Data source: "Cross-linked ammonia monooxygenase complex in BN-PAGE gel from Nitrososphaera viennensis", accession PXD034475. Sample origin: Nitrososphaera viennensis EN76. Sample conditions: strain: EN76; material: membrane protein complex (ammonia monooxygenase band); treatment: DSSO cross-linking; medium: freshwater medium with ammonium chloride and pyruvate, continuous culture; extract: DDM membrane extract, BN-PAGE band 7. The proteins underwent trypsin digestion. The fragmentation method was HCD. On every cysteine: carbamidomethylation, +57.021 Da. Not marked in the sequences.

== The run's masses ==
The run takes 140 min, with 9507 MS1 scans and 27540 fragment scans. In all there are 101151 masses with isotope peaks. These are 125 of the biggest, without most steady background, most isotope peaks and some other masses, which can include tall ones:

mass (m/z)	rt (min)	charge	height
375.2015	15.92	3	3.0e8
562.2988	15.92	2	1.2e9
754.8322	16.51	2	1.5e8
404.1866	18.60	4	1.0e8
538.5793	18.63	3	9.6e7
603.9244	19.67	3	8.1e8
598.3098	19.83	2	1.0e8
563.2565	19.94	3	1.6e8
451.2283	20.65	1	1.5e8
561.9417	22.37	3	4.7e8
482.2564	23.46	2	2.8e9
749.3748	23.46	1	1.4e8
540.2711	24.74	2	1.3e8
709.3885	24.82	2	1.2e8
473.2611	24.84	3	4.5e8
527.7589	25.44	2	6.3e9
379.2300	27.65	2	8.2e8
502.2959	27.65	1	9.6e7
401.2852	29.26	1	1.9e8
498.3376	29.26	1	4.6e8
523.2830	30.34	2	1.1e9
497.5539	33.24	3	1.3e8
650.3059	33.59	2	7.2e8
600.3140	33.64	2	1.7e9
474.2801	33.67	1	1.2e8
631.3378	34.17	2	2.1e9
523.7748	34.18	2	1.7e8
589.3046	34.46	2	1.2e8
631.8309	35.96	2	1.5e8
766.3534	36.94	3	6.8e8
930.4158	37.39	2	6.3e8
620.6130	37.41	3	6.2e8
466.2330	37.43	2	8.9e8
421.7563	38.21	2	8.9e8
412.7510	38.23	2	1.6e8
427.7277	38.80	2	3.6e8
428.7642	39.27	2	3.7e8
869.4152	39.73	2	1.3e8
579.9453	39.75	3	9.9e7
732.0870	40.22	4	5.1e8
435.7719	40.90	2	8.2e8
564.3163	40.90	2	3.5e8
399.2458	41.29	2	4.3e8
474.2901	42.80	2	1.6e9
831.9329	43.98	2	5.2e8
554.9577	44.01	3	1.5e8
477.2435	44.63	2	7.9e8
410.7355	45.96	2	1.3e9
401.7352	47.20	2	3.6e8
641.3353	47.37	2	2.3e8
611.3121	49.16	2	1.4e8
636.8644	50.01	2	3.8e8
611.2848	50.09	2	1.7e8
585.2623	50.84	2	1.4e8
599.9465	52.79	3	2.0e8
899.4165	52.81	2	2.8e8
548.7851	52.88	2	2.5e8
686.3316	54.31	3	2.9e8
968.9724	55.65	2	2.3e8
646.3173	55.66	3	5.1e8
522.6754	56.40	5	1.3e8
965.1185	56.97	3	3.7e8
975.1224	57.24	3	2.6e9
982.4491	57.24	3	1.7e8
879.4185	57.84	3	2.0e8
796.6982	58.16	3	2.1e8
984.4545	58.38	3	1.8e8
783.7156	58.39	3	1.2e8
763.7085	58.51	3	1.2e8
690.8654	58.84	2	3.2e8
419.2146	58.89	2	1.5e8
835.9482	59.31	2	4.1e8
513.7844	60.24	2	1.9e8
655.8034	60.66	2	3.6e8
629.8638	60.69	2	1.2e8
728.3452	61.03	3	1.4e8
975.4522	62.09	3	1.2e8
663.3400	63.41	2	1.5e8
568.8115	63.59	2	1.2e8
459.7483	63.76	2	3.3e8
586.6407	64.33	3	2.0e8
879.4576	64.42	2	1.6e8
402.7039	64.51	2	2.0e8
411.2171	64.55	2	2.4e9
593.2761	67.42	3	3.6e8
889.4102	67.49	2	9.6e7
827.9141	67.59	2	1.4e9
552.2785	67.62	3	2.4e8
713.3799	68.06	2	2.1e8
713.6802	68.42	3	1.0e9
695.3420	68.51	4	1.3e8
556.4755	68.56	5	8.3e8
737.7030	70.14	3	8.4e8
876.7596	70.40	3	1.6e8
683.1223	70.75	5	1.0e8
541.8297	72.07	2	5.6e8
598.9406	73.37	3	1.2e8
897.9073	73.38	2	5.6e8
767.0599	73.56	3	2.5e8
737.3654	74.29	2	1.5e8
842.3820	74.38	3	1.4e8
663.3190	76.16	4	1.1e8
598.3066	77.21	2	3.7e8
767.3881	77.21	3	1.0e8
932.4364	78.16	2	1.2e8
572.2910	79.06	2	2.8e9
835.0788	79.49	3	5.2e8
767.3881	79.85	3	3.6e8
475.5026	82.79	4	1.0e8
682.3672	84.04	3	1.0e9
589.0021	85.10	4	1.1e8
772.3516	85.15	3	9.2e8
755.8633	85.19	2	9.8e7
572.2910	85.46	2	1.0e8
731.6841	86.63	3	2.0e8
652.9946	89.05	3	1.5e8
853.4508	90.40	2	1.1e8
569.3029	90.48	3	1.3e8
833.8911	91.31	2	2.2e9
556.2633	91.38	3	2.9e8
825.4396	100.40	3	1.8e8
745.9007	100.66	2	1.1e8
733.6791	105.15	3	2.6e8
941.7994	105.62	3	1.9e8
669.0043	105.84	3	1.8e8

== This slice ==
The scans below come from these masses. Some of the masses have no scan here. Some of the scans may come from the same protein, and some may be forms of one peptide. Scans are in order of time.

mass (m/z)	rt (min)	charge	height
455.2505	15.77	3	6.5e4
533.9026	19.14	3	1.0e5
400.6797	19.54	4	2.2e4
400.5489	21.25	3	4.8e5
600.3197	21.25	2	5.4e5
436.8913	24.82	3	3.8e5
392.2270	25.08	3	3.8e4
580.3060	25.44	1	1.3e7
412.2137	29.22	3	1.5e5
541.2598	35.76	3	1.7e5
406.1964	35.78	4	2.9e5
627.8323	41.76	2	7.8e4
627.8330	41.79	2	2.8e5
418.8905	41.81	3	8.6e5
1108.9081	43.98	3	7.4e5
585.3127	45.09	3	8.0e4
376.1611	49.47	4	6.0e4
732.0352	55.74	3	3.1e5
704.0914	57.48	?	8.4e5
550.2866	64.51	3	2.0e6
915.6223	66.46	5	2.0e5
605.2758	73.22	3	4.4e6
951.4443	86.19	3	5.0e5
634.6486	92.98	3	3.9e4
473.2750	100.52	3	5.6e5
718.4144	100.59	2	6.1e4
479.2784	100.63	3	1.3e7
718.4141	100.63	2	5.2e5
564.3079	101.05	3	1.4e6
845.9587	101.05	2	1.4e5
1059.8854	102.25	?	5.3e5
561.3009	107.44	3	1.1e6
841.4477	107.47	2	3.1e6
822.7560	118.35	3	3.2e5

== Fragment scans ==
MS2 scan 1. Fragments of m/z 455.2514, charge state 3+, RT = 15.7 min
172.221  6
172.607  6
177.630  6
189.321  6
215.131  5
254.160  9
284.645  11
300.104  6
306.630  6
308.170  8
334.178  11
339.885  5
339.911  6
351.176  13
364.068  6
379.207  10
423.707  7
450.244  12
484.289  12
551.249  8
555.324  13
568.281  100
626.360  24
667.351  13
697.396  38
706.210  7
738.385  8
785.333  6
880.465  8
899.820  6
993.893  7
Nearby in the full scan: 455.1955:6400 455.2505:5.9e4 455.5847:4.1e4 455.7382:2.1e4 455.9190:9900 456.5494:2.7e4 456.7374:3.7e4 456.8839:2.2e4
Annotated peaks: y4 at 484.289, y5 +A at 555.324, y6 +A at 626.360, y7 +A at 697.396, b2 +RP at 254.160, b5 +AQD at 568.281, b5^2 at 284.645, b6 +V at 667.351, b6^2 at 334.178, b7 +A at 738.385, b9 +AA at 880.465, b3-NH3 at 308.170, b5-NH3 at 551.249, AAAH internal at 351.176, AAHV internal at 379.207
Sequence: RPAQDVAAAHVTK
Assignment confidence: near certain
Protein: Transcription termination factor FttA (fttA, A0A060HNU8)

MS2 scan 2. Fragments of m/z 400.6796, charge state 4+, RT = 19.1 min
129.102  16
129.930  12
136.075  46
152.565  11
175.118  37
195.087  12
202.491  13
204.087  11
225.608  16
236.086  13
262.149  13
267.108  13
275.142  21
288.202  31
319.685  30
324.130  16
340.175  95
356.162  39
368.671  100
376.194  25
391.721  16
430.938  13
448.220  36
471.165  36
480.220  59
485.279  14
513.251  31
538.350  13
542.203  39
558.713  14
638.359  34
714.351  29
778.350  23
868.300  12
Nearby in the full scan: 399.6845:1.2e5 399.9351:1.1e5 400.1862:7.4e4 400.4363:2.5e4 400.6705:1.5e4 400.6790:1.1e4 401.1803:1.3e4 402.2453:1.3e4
Annotated peaks: y1 +R at 175.118, y2 +S at 262.149, y3 +N at 376.194, y4 +H at 513.251, y8^2 at 480.220, b2 +HG at 195.087, b3 +E at 324.130, b4 +M[Oxidation] at 471.165, b4^2 at 236.086, b5 +A at 542.203, y8-CH4SO^2 at 448.220
Sequence: HGEM[Oxidation]AVADM[Oxidation]IHNSR
Assignment confidence: near certain
Protein: Putative glyceraldehyde-3-phosphate dehydrogenase, phosphorylating (gap, A0A060HNE8)

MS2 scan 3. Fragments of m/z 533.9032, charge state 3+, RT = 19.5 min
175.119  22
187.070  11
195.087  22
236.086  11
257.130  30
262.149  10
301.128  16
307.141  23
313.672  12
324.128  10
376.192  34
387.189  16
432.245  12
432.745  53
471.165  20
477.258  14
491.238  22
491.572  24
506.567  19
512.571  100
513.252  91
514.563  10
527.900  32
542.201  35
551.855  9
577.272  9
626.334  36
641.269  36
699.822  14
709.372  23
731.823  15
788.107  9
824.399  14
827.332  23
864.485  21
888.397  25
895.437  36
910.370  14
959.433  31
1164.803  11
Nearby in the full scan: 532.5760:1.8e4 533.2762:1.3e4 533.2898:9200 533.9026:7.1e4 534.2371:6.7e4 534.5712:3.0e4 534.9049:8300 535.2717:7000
Same neutral mass as scan 2, at another charge and at about the same time. The peaks in common include scan 2's b3, b4, b4^2, b5, y1, y2, y3 and y4.
Annotated peaks: y1 +R at 175.119, y2 +S at 262.149, y3 +N at 376.192, y4 +H at 513.252, y4^2 at 257.130, y5 +I at 626.334, y5^2 at 313.672, y6^2 +M[Oxidation] at 387.189, y7 +D at 888.397, y8 +A at 959.433, y13^2 at 731.823, b2 +HG at 195.087, b3 +E at 324.128, b4 +M[Oxidation] at 471.165, b4^2 at 236.086, b5 +A at 542.201, b6 +V at 641.269, b8 +AD at 827.332, y6-CH4SO at 709.372, y7-CH4SO at 824.399, y8-CH4SO at 895.437, y13-CH4SO^2 at 699.822, b6-CH4SO at 577.272, b9-CH4SO at 910.370, prec-CH4SO^3 at 512.571, prec-H2O^3 at 527.900, GE internal at 187.070
Sequence: HGEM[Oxidation]AVADM[Oxidation]IHNSR
Assignment confidence: near certain
Protein: Putative glyceraldehyde-3-phosphate dehydrogenase, phosphorylating (gap, A0A060HNE8)

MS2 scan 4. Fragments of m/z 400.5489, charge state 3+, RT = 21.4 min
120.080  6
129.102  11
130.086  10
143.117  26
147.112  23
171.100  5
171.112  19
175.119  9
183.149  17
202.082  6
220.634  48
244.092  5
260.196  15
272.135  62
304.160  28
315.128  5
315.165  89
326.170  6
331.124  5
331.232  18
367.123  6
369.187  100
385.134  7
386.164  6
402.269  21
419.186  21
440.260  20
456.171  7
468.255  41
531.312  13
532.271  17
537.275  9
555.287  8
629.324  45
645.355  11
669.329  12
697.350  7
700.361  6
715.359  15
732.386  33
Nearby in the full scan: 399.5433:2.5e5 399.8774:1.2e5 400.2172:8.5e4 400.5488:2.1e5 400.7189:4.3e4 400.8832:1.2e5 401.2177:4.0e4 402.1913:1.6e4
Annotated peaks: y1 +K at 147.112, y2 +I at 260.196, y3 +A at 331.232, y4 +A at 402.269, y5 +E at 531.312, y6 +N at 645.355, y7 +S at 732.386, b2 +RD at 272.135, b3 +P at 369.187, b4 +V at 468.255, b5 +S at 555.287, b6 +N at 669.329, y1-H2O at 129.102, y1-NH3 at 130.086, y7-NH3 at 715.359, b5-H2O at 537.275, a4 at 440.260, SN internal at 202.082, NE internal at 244.092, NEA internal at 315.128, SNE internal at 331.124, NEAA internal at 386.164
Sequence: RDPVSNEAAIK
Assignment confidence: near certain
Protein: NADH-quinone oxidoreductase subunit N (nuoN, A0A060HFK6)

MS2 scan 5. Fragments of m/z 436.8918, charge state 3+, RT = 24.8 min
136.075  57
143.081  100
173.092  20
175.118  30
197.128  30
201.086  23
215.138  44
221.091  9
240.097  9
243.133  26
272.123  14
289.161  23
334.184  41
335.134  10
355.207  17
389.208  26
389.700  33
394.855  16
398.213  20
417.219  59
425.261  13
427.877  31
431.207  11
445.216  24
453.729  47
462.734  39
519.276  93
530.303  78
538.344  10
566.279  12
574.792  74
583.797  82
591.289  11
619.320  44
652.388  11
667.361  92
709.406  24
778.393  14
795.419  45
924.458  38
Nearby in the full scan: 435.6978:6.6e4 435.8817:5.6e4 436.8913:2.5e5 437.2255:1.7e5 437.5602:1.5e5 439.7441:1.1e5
Annotated peaks: y1 +R at 175.118, y2 +N at 289.161, y3 +Q at 417.219, y4 +L at 530.303, y5 +H at 667.361, y5^2 at 334.184, y6 +Q at 795.419, y6^2 at 398.213, y7 +E at 924.458, y7^2 at 462.734, y8^2 +L at 519.276, y9^2 +E at 583.797, y10^2 +A at 619.320, b2 +AA at 143.081, b3 +E at 272.123, y6-NH3 at 778.393, y6-NH3^2 at 389.700, y7-H2O^2 at 453.729, y9-H2O^2 at 574.792, AE-CO internal at 173.092, AE internal at 201.086, EL-CO internal at 215.138, EL internal at 243.133
Sequence: AAELEQHLQNR
Assignment confidence: near certain
Protein: Peptidase M3A/M3B catalytic domain-containing protein (NVIE_007480, A0A060HN31)

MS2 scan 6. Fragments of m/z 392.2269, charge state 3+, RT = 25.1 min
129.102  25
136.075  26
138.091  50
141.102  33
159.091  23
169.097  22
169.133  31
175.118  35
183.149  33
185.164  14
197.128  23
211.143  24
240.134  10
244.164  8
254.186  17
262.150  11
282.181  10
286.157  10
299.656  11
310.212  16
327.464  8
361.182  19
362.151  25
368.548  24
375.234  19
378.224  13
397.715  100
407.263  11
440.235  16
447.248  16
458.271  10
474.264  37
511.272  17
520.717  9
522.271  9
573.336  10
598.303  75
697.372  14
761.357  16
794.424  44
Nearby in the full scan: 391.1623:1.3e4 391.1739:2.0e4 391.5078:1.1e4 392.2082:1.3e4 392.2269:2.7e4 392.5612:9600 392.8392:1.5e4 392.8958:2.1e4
Annotated peaks: y1 +R at 175.118, y3 +QH at 440.235, y4 +A at 511.272, y5 +S at 598.303, y5^2 at 299.656, y6 +V at 697.372, y7 +P at 794.424, y7^2 at 397.715, y8^2 +V at 447.248, y10^3 +PI at 368.548, b2 +AP at 169.097, b3 +I at 282.181, a2 at 141.102, a3 at 254.186, VP-CO internal at 169.133, PI-CO internal at 183.149, VP internal at 197.128, PI internal at 211.143, PIV internal at 310.212, PIVP internal at 407.263
Sequence: APIVPVSAQHR
Assignment confidence: near certain
Protein: protein-synthesizing GTPase (eif2g, A0A060HNT1)

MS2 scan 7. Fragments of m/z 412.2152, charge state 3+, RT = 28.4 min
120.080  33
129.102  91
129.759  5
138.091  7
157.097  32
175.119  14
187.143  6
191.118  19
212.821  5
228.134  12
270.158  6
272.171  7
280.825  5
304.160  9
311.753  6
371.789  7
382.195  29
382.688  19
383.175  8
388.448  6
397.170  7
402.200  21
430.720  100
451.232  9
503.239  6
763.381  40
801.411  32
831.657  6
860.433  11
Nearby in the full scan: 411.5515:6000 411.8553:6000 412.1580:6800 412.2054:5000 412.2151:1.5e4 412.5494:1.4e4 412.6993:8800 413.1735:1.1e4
Annotated peaks: y1 +R at 175.119, y2 +P at 272.171, y6 at 763.381, y6^2 at 382.195, y7 +P at 860.433, y7^2 at 430.720, b2 +GV at 157.097, b3 +A at 228.134, a2 at 129.102, F immonium at 120.080
Sequence: GVAFPPEHQPR
Assignment confidence: near certain
Protein: DNA topoisomerase 1 (topoI, A0A060HQD6)

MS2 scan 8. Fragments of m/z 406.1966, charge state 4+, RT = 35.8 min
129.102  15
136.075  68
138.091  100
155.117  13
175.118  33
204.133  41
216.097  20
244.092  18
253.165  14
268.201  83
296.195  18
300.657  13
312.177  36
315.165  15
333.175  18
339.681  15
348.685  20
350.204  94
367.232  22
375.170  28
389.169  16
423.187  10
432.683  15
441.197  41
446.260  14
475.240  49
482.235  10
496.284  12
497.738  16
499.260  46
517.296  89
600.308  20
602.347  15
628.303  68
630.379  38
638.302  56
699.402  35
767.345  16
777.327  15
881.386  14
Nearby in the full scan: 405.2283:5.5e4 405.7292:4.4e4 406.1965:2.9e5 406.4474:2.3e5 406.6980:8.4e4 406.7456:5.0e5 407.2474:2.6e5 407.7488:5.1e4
Annotated peaks: y1 +R at 175.118, y2 +H at 312.177, y3 +Y at 475.240, y4 +Y at 638.302, y5 +E at 767.345, y6 +N at 881.386, y6^2 at 441.197, y7^2 +L at 497.738, b4 at 499.260, b5 +E at 628.303, y6-NH3^2 at 432.683, b2-NH3 at 253.165, b4-NH3 at 482.235, a5 at 600.308, Y immonium at 136.075
Sequence: LRDNELNEYYHR
Assignment confidence: near certain
Protein: Peptide chain release factor subunit 1 (prf, A0A060HNE3)

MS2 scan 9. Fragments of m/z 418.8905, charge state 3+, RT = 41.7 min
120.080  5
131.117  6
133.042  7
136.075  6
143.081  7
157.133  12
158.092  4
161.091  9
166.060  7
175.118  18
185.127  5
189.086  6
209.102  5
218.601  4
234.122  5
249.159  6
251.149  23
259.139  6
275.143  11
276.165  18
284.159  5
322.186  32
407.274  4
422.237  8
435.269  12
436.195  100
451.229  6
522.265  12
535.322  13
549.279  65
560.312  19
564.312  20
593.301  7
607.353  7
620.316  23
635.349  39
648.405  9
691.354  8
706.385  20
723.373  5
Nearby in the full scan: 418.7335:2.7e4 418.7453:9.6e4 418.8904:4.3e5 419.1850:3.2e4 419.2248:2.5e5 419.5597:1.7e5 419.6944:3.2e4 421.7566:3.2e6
Annotated peaks: y1 +R at 175.118, y2 +T at 276.165, y3 +C at 436.195, y3^2 at 218.601, y4 +L at 549.279, y4^2 at 275.143, y5 +A at 620.316, y6 +A at 691.354, b2 +IH at 251.149, b3 +A at 322.186, b4 +L at 435.269, b5 +E at 564.312, b6 +A at 635.349, b7 +A at 706.385, y1-NH3 at 158.092, y2-NH3 at 259.139, a4 at 407.274, a6 at 607.353, AA internal at 143.081, AL-CO internal at 157.133, AL internal at 185.127, HA internal at 209.102, HALE internal at 451.229, C(cam) immonium at 133.042
Sequence: IHALEAALCTR
Assignment confidence: near certain
Protein: Putative CRISPR-associated exonuclease, Cas4 family (NVIE_027860, A0A060HNL8)

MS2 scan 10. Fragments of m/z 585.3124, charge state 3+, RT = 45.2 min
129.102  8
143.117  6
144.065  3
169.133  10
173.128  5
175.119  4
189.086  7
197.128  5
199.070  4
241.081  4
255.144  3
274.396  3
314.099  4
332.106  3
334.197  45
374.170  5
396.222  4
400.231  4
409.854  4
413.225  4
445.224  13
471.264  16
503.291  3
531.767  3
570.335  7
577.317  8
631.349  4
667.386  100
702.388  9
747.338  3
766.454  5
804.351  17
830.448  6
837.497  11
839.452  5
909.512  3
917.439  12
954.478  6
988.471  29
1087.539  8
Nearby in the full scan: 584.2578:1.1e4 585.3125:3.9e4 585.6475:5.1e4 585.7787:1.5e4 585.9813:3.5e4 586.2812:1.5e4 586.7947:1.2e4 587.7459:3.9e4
Annotated peaks: y1 +R at 175.119, y3 +QP at 400.231, y5 +VA at 570.335, y6 +P at 667.386, y6^2 at 334.197, y7 +V at 766.454, y8 +A at 837.497, b6 at 747.338, b6^2 at 374.170, b7 +G at 804.351, b8 +I at 917.439, b9 +A at 988.471, b10 +V at 1087.539, y2-NH3 at 255.144, VP-CO internal at 169.133, VP internal at 197.128, PVAQ internal at 396.222
Sequence: KLNDEM[Oxidation]GIAVPVAQPR
Assignment confidence: near certain
Protein: DEAD-box ATP-dependent RNA helicase (NVIE_022610, A0A060HM29)

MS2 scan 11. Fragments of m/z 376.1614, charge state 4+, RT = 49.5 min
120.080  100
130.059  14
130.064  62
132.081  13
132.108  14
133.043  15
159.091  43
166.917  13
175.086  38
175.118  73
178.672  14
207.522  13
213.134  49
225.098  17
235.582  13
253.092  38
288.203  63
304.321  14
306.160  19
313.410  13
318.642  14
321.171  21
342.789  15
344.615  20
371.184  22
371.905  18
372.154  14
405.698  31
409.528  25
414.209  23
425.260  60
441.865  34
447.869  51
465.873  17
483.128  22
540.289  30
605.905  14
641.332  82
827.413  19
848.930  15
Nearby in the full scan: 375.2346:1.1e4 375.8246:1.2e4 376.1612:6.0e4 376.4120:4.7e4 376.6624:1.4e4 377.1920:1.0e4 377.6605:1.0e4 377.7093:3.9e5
Annotated peaks: y1 +R at 175.118, y2 +L at 288.203, y3 +H at 425.260, y3^2 at 213.134, y4 +D at 540.289, y5 +T at 641.332, y5^2 at 321.171, y6 +W at 827.413, y6^2 at 414.209, y8^3 +HF at 371.184, y9^3 +D at 409.528, y10^3 +D at 447.869, y6-NH3^2 at 405.698, a1 at 133.043, prec-NH3^4 at 371.905, DH-CO internal at 225.098, DH internal at 253.092, F immonium at 120.080, W immonium at 159.091, prec-NH3^4 isotope at 372.154
Sequence: CDDHFWTDHLR
Assignment confidence: near certain
Protein: Peptide chain release factor subunit 1 (prf, A0A060HNE3)

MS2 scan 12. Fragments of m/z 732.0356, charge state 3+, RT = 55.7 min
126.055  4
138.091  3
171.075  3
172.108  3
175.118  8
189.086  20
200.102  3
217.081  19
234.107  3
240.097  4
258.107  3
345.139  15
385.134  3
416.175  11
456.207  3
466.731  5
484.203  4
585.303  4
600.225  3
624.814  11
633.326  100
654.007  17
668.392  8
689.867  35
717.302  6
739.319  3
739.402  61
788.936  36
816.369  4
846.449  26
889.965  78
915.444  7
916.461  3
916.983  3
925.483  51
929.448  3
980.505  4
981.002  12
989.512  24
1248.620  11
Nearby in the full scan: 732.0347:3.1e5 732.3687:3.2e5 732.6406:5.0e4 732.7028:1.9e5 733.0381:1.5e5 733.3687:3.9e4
Annotated peaks: y1 +R at 175.118, y7 at 915.444, y10^2 +PPR at 633.326, y11^2 +L at 689.867, y12^2 +V at 739.402, y13^2 +V at 788.936, y14^2 +D at 846.449, y15^2 +S at 889.965, y16^2 +A at 925.483, y17^2 +Q at 989.512, b2 +SE at 217.081, b3 +Q at 345.139, b4 +A at 416.175, b7 +SDV at 717.302, b8 +V at 816.369, b9 +L at 929.448, y10-NH3 at 1248.620, y10-NH3^2 at 624.814, y17-H2O^2 at 980.505, y17-NH3^2 at 981.002, b6-H2O at 600.225, a2 at 189.086, QA-CO internal at 172.108, QA internal at 200.102, EQ-H2O internal at 240.097, EQ internal at 258.107
Sequence: SEQASDVVLPPRPQWSQNR
Assignment confidence: near certain
Protein: Transcription termination factor FttA (fttA, A0A060HNU8)

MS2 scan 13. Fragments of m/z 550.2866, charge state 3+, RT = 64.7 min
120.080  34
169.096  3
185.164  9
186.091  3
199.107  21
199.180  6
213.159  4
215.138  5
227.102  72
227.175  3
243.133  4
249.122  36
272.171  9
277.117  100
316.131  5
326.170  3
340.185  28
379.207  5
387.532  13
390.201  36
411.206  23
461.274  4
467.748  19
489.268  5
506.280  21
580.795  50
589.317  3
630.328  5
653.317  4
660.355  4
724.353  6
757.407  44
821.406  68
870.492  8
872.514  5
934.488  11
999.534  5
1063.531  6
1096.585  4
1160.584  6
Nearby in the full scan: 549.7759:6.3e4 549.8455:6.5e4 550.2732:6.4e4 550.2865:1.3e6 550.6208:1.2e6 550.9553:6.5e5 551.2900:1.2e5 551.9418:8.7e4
Annotated peaks: y2 +PR at 272.171, y4 +PH at 506.280, y5 +M[Oxidation] at 653.317, y6 +A at 724.353, y7 +P at 821.406, y7^2 at 411.206, y8 +L at 934.488, y8^2 at 467.748, y9 +E at 1063.531, y10 +P at 1160.584, y10^2 at 580.795, y11^2 +V at 630.328, b2 +FE at 277.117, b3 +I at 390.201, b4 +V at 489.268, y5-CH4SO at 589.317, y6-CH4SO at 660.355, y7-CH4SO at 757.407, y7-CH4SO^2 at 379.207, y8-CH4SO at 870.492, y9-CH4SO at 999.534, y10-CH4SO at 1096.585, a2 at 249.122, a4 at 461.274, PA internal at 169.096, IV-CO internal at 185.164, PE-CO internal at 199.107, IV internal at 213.159, EI-CO internal at 215.138, PE internal at 227.102, EI internal at 243.133, PAM[Oxidation] internal at 316.131, VPE internal at 326.170, PEL internal at 340.185, F immonium at 120.080
Sequence: FEIVPELPAM[Oxidation]PHPR
Assignment confidence: near certain
Protein: Putative CRISPR-associated exonuclease, Cas4 family (NVIE_027860, A0A060HNL8)

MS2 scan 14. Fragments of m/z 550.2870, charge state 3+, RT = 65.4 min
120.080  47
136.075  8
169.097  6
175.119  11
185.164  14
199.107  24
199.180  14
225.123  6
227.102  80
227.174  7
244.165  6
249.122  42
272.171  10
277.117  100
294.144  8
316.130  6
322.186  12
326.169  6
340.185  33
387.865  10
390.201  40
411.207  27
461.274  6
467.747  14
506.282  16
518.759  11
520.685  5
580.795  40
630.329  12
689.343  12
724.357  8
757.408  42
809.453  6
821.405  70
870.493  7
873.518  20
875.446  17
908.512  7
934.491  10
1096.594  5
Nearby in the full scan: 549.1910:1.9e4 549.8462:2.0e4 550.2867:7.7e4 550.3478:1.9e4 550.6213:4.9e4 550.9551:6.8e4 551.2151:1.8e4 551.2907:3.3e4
Same precursor as scan 13. Shared peaks include scan 13's y4, y6, y7, y7^2, y8, y8^2, y10^2 and y11^2.
Annotated peaks: y1 +R at 175.119, y2 +P at 272.171, y4 +PH at 506.282, y6 +AM[Oxidation] at 724.357, y7 +P at 821.405, y7^2 at 411.207, y8 +L at 934.491, y8^2 at 467.747, y10^2 +PE at 580.795, y11^2 +V at 630.329, b2 +FE at 277.117, b3 +I at 390.201, b12^2 at 689.343, y7-CH4SO at 757.408, y8-CH4SO at 870.493, y10-CH4SO at 1096.594, a2 at 249.122, PA internal at 169.097, PE-CO internal at 199.107, PE internal at 227.102, PAM[Oxidation] internal at 316.130, VPE internal at 326.169, PEL internal at 340.185, F immonium at 120.080
Sequence: FEIVPELPAM[Oxidation]PHPR
Assignment confidence: near certain
Protein: Putative CRISPR-associated exonuclease, Cas4 family (NVIE_027860, A0A060HNL8)

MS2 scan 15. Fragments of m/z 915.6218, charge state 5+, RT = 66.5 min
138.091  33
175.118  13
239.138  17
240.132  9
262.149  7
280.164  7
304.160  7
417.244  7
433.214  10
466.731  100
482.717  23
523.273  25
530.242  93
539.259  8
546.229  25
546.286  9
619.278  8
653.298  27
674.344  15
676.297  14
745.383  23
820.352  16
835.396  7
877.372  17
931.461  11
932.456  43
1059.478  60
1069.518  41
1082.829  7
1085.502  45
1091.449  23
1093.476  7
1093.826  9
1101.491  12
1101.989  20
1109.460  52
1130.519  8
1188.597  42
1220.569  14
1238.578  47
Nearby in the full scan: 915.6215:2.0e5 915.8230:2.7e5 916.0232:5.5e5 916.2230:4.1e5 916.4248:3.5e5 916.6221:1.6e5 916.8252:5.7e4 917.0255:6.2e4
Annotated peaks: nothing assigned
Sequence: unknown

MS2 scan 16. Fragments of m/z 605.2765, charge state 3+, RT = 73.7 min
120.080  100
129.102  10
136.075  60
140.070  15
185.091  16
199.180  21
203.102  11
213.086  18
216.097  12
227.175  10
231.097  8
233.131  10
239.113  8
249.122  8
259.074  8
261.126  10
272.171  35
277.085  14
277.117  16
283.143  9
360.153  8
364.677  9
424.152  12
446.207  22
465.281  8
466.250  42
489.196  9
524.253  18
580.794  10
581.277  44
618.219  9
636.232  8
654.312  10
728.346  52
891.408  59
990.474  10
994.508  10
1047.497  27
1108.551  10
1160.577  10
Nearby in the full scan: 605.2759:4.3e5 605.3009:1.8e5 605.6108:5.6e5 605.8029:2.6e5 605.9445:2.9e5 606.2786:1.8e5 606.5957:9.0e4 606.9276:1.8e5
Annotated peaks: y2 +PR at 272.171, y4 +GH at 466.250, y5 +D at 581.277, y6 +F at 728.346, y6^2 at 364.677, y7 +Y at 891.408, y7^2 at 446.207, y8 +V at 990.474, y9 +G at 1047.497, y9^2 at 524.253, y10 +L at 1160.577, y10^2 at 580.794, y11^2 +M[Oxidation] at 654.312, b2 +ET at 231.097, b2-H2O at 213.086, b3-H2O at 360.153, b4-H2O at 489.196, b5-H2O at 636.232, a2 at 203.102, M[Oxidation]L-CO internal at 233.131, TF internal at 249.122, EM[Oxidation]-H2O internal at 259.074, M[Oxidation]L internal at 261.126, EM[Oxidation] internal at 277.085, FE internal at 277.117, FEM[Oxidation] internal at 424.152, F immonium at 120.080, Y immonium at 136.075
Sequence: ETFEM[Oxidation]LGVYFDGHPR
Assignment confidence: near certain
Protein: NADH-quinone oxidoreductase subunit C (nuoC, A0A060HQG4)

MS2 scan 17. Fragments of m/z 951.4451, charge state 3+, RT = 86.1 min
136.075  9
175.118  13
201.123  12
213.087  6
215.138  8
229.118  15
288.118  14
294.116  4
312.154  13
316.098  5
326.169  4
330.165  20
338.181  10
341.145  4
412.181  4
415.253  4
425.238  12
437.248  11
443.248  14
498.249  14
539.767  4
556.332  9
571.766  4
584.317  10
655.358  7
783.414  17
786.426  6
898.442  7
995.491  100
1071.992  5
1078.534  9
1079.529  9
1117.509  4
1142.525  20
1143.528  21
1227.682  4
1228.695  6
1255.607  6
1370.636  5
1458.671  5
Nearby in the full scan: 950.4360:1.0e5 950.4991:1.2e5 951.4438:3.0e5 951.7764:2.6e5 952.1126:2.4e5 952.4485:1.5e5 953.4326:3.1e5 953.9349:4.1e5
Annotated peaks: y1 +R at 175.118, y2 +Y at 338.181, y3 +V at 437.248, y4 +F at 584.317, y5 +A at 655.358, y6 +Q at 783.414, y7 +D at 898.442, y8 +P at 995.491, y8^2 at 498.249, y9 +M[Oxidation] at 1142.525, y9^2 at 571.766, y10 +I at 1255.607, y11 +D at 1370.636, b2 +VE at 229.118, b3 +T at 330.165, b4 +L at 443.248, b5 +I at 556.332, b7 +TE at 786.426, y9-CH4SO at 1078.534, y9-CH4SO^2 at 539.767, b3-H2O at 312.154, b4-H2O at 425.238, a2 at 201.123, a4 at 415.253, PD internal at 213.087, TL internal at 215.138, PDQ internal at 341.145, PDQA internal at 412.181, Y immonium at 136.075, y9-CH4SO isotope at 1079.529, y9 isotope at 1143.528
Sequence: VETLITESTYGNSSDIM[Oxidation]PDQAFVYR
Assignment confidence: near certain
Protein: Transcription termination factor FttA (fttA, A0A060HNU8)

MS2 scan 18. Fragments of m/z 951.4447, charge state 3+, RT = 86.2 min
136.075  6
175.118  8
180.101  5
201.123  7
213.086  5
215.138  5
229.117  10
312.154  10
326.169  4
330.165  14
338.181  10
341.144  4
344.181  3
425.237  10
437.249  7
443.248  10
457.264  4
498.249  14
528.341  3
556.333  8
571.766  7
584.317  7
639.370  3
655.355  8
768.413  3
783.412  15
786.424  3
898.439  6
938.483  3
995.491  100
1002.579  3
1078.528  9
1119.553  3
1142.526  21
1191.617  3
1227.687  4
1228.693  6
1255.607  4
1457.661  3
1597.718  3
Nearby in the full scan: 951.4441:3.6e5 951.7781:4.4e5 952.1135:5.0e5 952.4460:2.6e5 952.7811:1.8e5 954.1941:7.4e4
The same precursor as scan 17 and at about the same time. Shared peaks include that scan's y5, y6, y7, y8, y8^2, y9, y9^2 and y10.
Annotated peaks: y1 +R at 175.118, y2 +Y at 338.181, y3 +V at 437.249, y4 +F at 584.317, y5 +A at 655.355, y6 +Q at 783.412, y7 +D at 898.439, y8 +P at 995.491, y8^2 at 498.249, y9 +M[Oxidation] at 1142.526, y9^2 at 571.766, y10 +I at 1255.607, y12 +SD at 1457.661, b2 +VE at 229.117, b3 +T at 330.165, b4 +L at 443.248, b5 +I at 556.333, b7 +TE at 786.424, b15 at 1597.718, y9-CH4SO at 1078.528, y10-CH4SO at 1191.617, b3-H2O at 312.154, b4-H2O at 425.237, b6-H2O at 639.370, b7-H2O at 768.413, b10-H2O at 1119.553, a2 at 201.123, a5 at 528.341, PD internal at 213.086, TL internal at 215.138, ETL-H2O internal at 326.169, PDQ internal at 341.144, ETL internal at 344.181, ETLI internal at 457.264, Y immonium at 136.075
Sequence: VETLITESTYGNSSDIM[Oxidation]PDQAFVYR
Assignment confidence: near certain
Protein: Transcription termination factor FttA (fttA, A0A060HNU8)

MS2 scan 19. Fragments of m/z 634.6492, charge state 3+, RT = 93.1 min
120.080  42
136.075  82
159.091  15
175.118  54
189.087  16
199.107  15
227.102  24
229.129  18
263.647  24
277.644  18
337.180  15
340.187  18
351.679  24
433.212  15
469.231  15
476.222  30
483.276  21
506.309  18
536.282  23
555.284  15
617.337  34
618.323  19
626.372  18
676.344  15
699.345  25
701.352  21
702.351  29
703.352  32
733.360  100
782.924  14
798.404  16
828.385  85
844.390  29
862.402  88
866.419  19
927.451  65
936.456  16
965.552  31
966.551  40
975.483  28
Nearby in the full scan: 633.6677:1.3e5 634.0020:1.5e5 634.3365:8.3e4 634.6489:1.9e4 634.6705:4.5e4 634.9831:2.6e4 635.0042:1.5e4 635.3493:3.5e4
Annotated peaks: y1 +R at 175.118, y3 +WD at 476.222, y5 +SL at 676.344, y6 +G at 733.360, y7 +E at 862.402, y8 +I at 975.483, b5 at 536.282, b6 +Y at 699.345, b7 +E at 828.385, b8 +V at 927.451, y7-H2O at 844.390, Y immonium at 136.075, W immonium at 159.091
Sequence: LHDGLYEVIEGSLWDR
Assignment confidence: near certain
Protein: Uncharacterized protein (NVIE_022030, A0A060HIR4)

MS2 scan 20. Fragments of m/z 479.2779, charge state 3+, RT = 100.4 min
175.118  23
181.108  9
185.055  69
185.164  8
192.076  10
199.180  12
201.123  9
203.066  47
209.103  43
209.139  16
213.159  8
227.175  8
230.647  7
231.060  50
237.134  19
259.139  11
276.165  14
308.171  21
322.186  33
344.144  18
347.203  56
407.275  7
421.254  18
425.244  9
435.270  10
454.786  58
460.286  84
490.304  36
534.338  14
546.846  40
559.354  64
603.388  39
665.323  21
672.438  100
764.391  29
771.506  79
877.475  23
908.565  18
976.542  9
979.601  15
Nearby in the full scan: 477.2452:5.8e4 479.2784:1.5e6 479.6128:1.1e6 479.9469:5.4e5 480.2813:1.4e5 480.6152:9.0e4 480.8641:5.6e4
Annotated peaks: y1 +R at 175.118, y2 +T at 276.165, y3 +A at 347.203, y4 +L at 460.286, y4^2 at 230.647, y5 +V at 559.354, y6 +L at 672.438, y7 +V at 771.506, y8 +H at 908.565, y8^2 at 454.786, y9 +A at 979.601, y9^2 at 490.304, y10^2 +L at 546.846, y11^2 +L at 603.388, b2 +DD at 231.060, b3 +L at 344.144, b6 +LAH at 665.323, b7 +V at 764.391, b8 +L at 877.475, b9 +V at 976.542, y2-NH3 at 259.139, a2 at 203.066, AH-CO internal at 181.108, VL-CO internal at 185.164, LL-CO internal at 199.180, AH internal at 209.103, HV-CO internal at 209.139, VL internal at 213.159, LL internal at 227.175, HV internal at 237.134, AHV internal at 308.171, LAH internal at 322.186, LAHV internal at 421.254, LLAH internal at 435.270
Sequence: DDLLAHVLVLATR
Assignment confidence: near certain
Protein: NADH-quinone oxidoreductase subunit C (nuoC, A0A060HQG4)

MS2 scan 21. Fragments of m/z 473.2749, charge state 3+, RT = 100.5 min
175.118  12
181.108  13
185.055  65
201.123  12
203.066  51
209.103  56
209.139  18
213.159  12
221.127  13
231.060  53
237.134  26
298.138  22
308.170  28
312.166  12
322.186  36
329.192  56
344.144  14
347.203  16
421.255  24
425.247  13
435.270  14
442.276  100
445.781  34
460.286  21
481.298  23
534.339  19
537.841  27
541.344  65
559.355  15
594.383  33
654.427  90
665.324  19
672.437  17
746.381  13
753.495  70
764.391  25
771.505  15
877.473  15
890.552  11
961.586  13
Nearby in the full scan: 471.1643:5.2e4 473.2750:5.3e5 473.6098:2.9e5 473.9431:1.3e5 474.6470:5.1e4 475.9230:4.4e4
Annotated peaks: nothing assigned
Sequence: not identified

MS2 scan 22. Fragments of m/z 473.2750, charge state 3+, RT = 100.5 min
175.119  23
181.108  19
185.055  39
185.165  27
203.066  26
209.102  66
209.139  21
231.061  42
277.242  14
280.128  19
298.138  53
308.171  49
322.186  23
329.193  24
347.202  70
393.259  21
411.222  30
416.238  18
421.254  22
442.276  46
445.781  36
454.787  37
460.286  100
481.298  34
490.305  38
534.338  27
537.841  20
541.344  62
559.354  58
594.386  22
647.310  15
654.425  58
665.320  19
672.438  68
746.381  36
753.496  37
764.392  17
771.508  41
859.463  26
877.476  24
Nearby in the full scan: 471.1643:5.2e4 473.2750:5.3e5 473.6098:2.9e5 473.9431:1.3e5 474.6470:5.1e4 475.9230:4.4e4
Annotated peaks: nothing assigned
Sequence: no confident match

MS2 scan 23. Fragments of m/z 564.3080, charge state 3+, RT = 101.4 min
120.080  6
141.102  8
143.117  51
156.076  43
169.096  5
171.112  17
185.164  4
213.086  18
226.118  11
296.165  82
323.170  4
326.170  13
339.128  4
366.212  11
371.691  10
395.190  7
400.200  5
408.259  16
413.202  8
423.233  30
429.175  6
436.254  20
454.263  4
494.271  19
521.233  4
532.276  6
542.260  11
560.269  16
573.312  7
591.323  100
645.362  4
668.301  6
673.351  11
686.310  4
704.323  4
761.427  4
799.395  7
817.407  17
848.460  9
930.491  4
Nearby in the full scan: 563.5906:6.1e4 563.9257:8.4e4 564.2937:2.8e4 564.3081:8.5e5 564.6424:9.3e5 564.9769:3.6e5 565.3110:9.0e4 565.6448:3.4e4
Annotated peaks: y1 +H at 156.076, y3 +PL at 366.212, y4 +G at 423.233, y5 +A at 494.271, y6 +P at 591.323, y6^2 at 296.165, y8 +GI at 761.427, y9 +S at 848.460, b2 +AV at 171.112, b9 at 930.491, a2 at 143.117, PA-CO internal at 141.102, PA internal at 169.096, PD internal at 213.086, PAG internal at 226.118, PAGP internal at 323.170, PDL internal at 326.170, PDLS internal at 413.202, PAGPL internal at 436.254, PDLSF internal at 560.269, PDLSFI internal at 673.351, F immonium at 120.080
Sequence: AVPDLSFISGIPAGPLH
Assignment confidence: near certain
Protein: NADH-quinone oxidoreductase subunit N (nuoN, A0A060HFK6)

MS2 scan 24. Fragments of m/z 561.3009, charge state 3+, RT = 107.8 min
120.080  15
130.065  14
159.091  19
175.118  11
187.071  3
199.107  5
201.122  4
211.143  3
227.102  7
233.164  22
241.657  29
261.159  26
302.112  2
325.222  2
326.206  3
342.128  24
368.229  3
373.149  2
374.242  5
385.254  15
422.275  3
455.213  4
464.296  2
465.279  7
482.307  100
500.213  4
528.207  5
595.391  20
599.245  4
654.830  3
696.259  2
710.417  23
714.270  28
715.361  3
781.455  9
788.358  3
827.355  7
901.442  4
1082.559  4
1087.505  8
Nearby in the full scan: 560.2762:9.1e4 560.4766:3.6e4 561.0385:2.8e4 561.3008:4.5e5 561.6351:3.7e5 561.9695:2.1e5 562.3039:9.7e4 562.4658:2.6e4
Annotated peaks: y1 +R at 175.118, y3 +PL at 385.254, y4 +P at 482.307, y4^2 at 241.657, y5 +I at 595.391, y6 +D at 710.417, y7 +A at 781.455, y9 +DW at 1082.559, y11^2 +PE at 654.830, b2 +FL at 261.159, b3 +L at 374.242, b6 +PED at 715.361, b7 +W at 901.442, b9 +AD at 1087.505, y3-NH3 at 368.229, y4-H2O at 464.296, y4-NH3 at 465.279, a2 at 233.164, AD internal at 187.071, PE-CO internal at 199.107, LP internal at 211.143, PE internal at 227.102, DW internal at 302.112, PED internal at 342.128, DWA internal at 373.149, LPED internal at 455.213, PEDW internal at 528.207, PEDWA internal at 599.245, PEDWAD internal at 714.270, F immonium at 120.080, W immonium at 159.091
Sequence: FLLPEDWADIPPLR
Assignment confidence: near certain
Protein: NADH-quinone oxidoreductase subunit C (nuoC, A0A060HQG4)

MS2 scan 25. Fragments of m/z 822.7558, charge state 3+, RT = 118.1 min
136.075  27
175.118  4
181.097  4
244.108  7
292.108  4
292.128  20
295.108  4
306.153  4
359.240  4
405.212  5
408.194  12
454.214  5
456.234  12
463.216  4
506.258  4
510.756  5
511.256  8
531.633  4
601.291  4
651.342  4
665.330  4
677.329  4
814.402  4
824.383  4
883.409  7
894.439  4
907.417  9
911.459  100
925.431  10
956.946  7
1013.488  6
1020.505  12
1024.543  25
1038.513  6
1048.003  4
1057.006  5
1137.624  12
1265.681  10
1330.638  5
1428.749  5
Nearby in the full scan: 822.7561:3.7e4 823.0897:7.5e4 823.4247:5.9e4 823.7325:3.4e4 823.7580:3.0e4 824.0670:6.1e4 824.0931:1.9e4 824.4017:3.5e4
Annotated peaks: y1 +R at 175.118, y3 +AL at 359.240, y5 +YE at 651.342, y6 +Y at 814.402, y7 +P at 911.459, y7^2 at 456.234, y8 +I at 1024.543, y9 +I at 1137.624, y10 +Q at 1265.681, y11 +Y at 1428.749, b2 +M[Oxidation]F at 295.108, b3 +I at 408.194, b7 at 824.383, b8 +T at 925.431, b9 +I at 1038.513, y7-NH3 at 894.439, b6-H2O at 677.329, b8-H2O at 907.417, b9-H2O at 1020.505, YQ internal at 292.128, IYQ internal at 405.212, TIYQ internal at 506.258, Y immonium at 136.075
Sequence: M[Oxidation]FISTVETIYQIIPYYEALR
Assignment confidence: near certain
Protein: DNA-directed RNA polymerase subunit Rpo10 (rpoN, A0A060HQJ5)

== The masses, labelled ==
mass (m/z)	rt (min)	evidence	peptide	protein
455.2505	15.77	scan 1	RPAQDVAAAHVTK	fttA
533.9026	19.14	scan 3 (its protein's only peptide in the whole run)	HGEM[Oxidation]AVADM[Oxidation]IHNSR	gap (rests on one peptide)
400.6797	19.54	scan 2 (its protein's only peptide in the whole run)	HGEM[Oxidation]AVADM[Oxidation]IHNSR	gap (rests on one peptide)
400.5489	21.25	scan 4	RDPVSNEAAIK	nuoN
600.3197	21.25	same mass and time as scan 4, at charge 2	RDPVSNEAAIK	nuoN
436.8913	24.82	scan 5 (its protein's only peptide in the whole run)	AAELEQHLQNR	Peptidase M3A/M3B catalytic domain-containing protein (A0A060HN31) (rests on one peptide)
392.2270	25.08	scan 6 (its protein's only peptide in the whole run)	APIVPVSAQHR	eif2g (rests on one peptide)
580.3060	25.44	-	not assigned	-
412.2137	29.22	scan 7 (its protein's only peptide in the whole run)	GVAFPPEHQPR	topoI (rests on one peptide)
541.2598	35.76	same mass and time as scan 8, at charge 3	LRDNELNEYYHR	prf
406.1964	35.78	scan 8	LRDNELNEYYHR	prf
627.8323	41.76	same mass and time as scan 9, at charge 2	IHALEAALCTR	Putative CRISPR-associated exonuclease, Cas4 family (A0A060HNL8)
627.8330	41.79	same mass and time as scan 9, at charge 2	IHALEAALCTR	Putative CRISPR-associated exonuclease, Cas4 family (A0A060HNL8)
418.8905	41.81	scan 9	IHALEAALCTR	Putative CRISPR-associated exonuclease, Cas4 family (A0A060HNL8)
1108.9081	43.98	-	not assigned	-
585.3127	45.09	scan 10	KLNDEM[Oxidation]GIAVPVAQPR	DEAD-box ATP-dependent RNA helicase (A0A060HM29)
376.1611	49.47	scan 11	CDDHFWTDHLR	prf
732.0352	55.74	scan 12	SEQASDVVLPPRPQWSQNR	fttA
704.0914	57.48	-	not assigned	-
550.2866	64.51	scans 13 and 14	FEIVPELPAM[Oxidation]PHPR	Putative CRISPR-associated exonuclease, Cas4 family (A0A060HNL8)
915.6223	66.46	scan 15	not assigned	-
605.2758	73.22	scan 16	ETFEM[Oxidation]LGVYFDGHPR	nuoC
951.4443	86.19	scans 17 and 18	VETLITESTYGNSSDIM[Oxidation]PDQAFVYR	fttA
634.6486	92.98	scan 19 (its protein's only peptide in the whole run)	LHDGLYEVIEGSLWDR	Uncharacterized protein (A0A060HIR4) (rests on one peptide)
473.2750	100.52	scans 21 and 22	not assigned	-
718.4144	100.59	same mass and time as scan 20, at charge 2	DDLLAHVLVLATR	nuoC
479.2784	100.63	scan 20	DDLLAHVLVLATR	nuoC
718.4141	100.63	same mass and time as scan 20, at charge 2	DDLLAHVLVLATR	nuoC
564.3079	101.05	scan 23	AVPDLSFISGIPAGPLH	nuoN
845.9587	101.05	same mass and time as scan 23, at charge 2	AVPDLSFISGIPAGPLH	nuoN
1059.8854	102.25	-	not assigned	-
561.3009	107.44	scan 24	FLLPEDWADIPPLR	nuoC
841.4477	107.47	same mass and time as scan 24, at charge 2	FLLPEDWADIPPLR	nuoC
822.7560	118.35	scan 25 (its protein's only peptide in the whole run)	M[Oxidation]FISTVETIYQIIPYYEALR	rpoN (rests on one peptide)

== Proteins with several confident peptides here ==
- Scans 1, 12, 17 and 18: 3 peptides of Transcription termination factor FttA (fttA, A0A060HNU8). These scans cover residues 29-41, 227-245 and 438-462 of its 701 residues.
- Scans 4 and 23: 2 peptides of NADH-quinone oxidoreductase subunit N (nuoN, A0A060HFK6). These scans cover residues 155-165 and 487-503 of its 503 residues.
- Scans 8 and 11: 2 peptides of Peptide chain release factor subunit 1 (prf, A0A060HNE3). These scans cover residues 132-142 and 198-209 of its 427 residues.
- Scans 9, 13 and 14: 2 peptides of Putative CRISPR-associated exonuclease, Cas4 family (NVIE_027860, A0A060HNL8). These scans cover residues 34-44 and 104-117 of its 217 residues.
- Scans 16, 20 and 24: 3 peptides of NADH-quinone oxidoreductase subunit C (nuoC, A0A060HQG4). These scans cover residues 148-160, 184-198 and 202-215 of its 223 residues.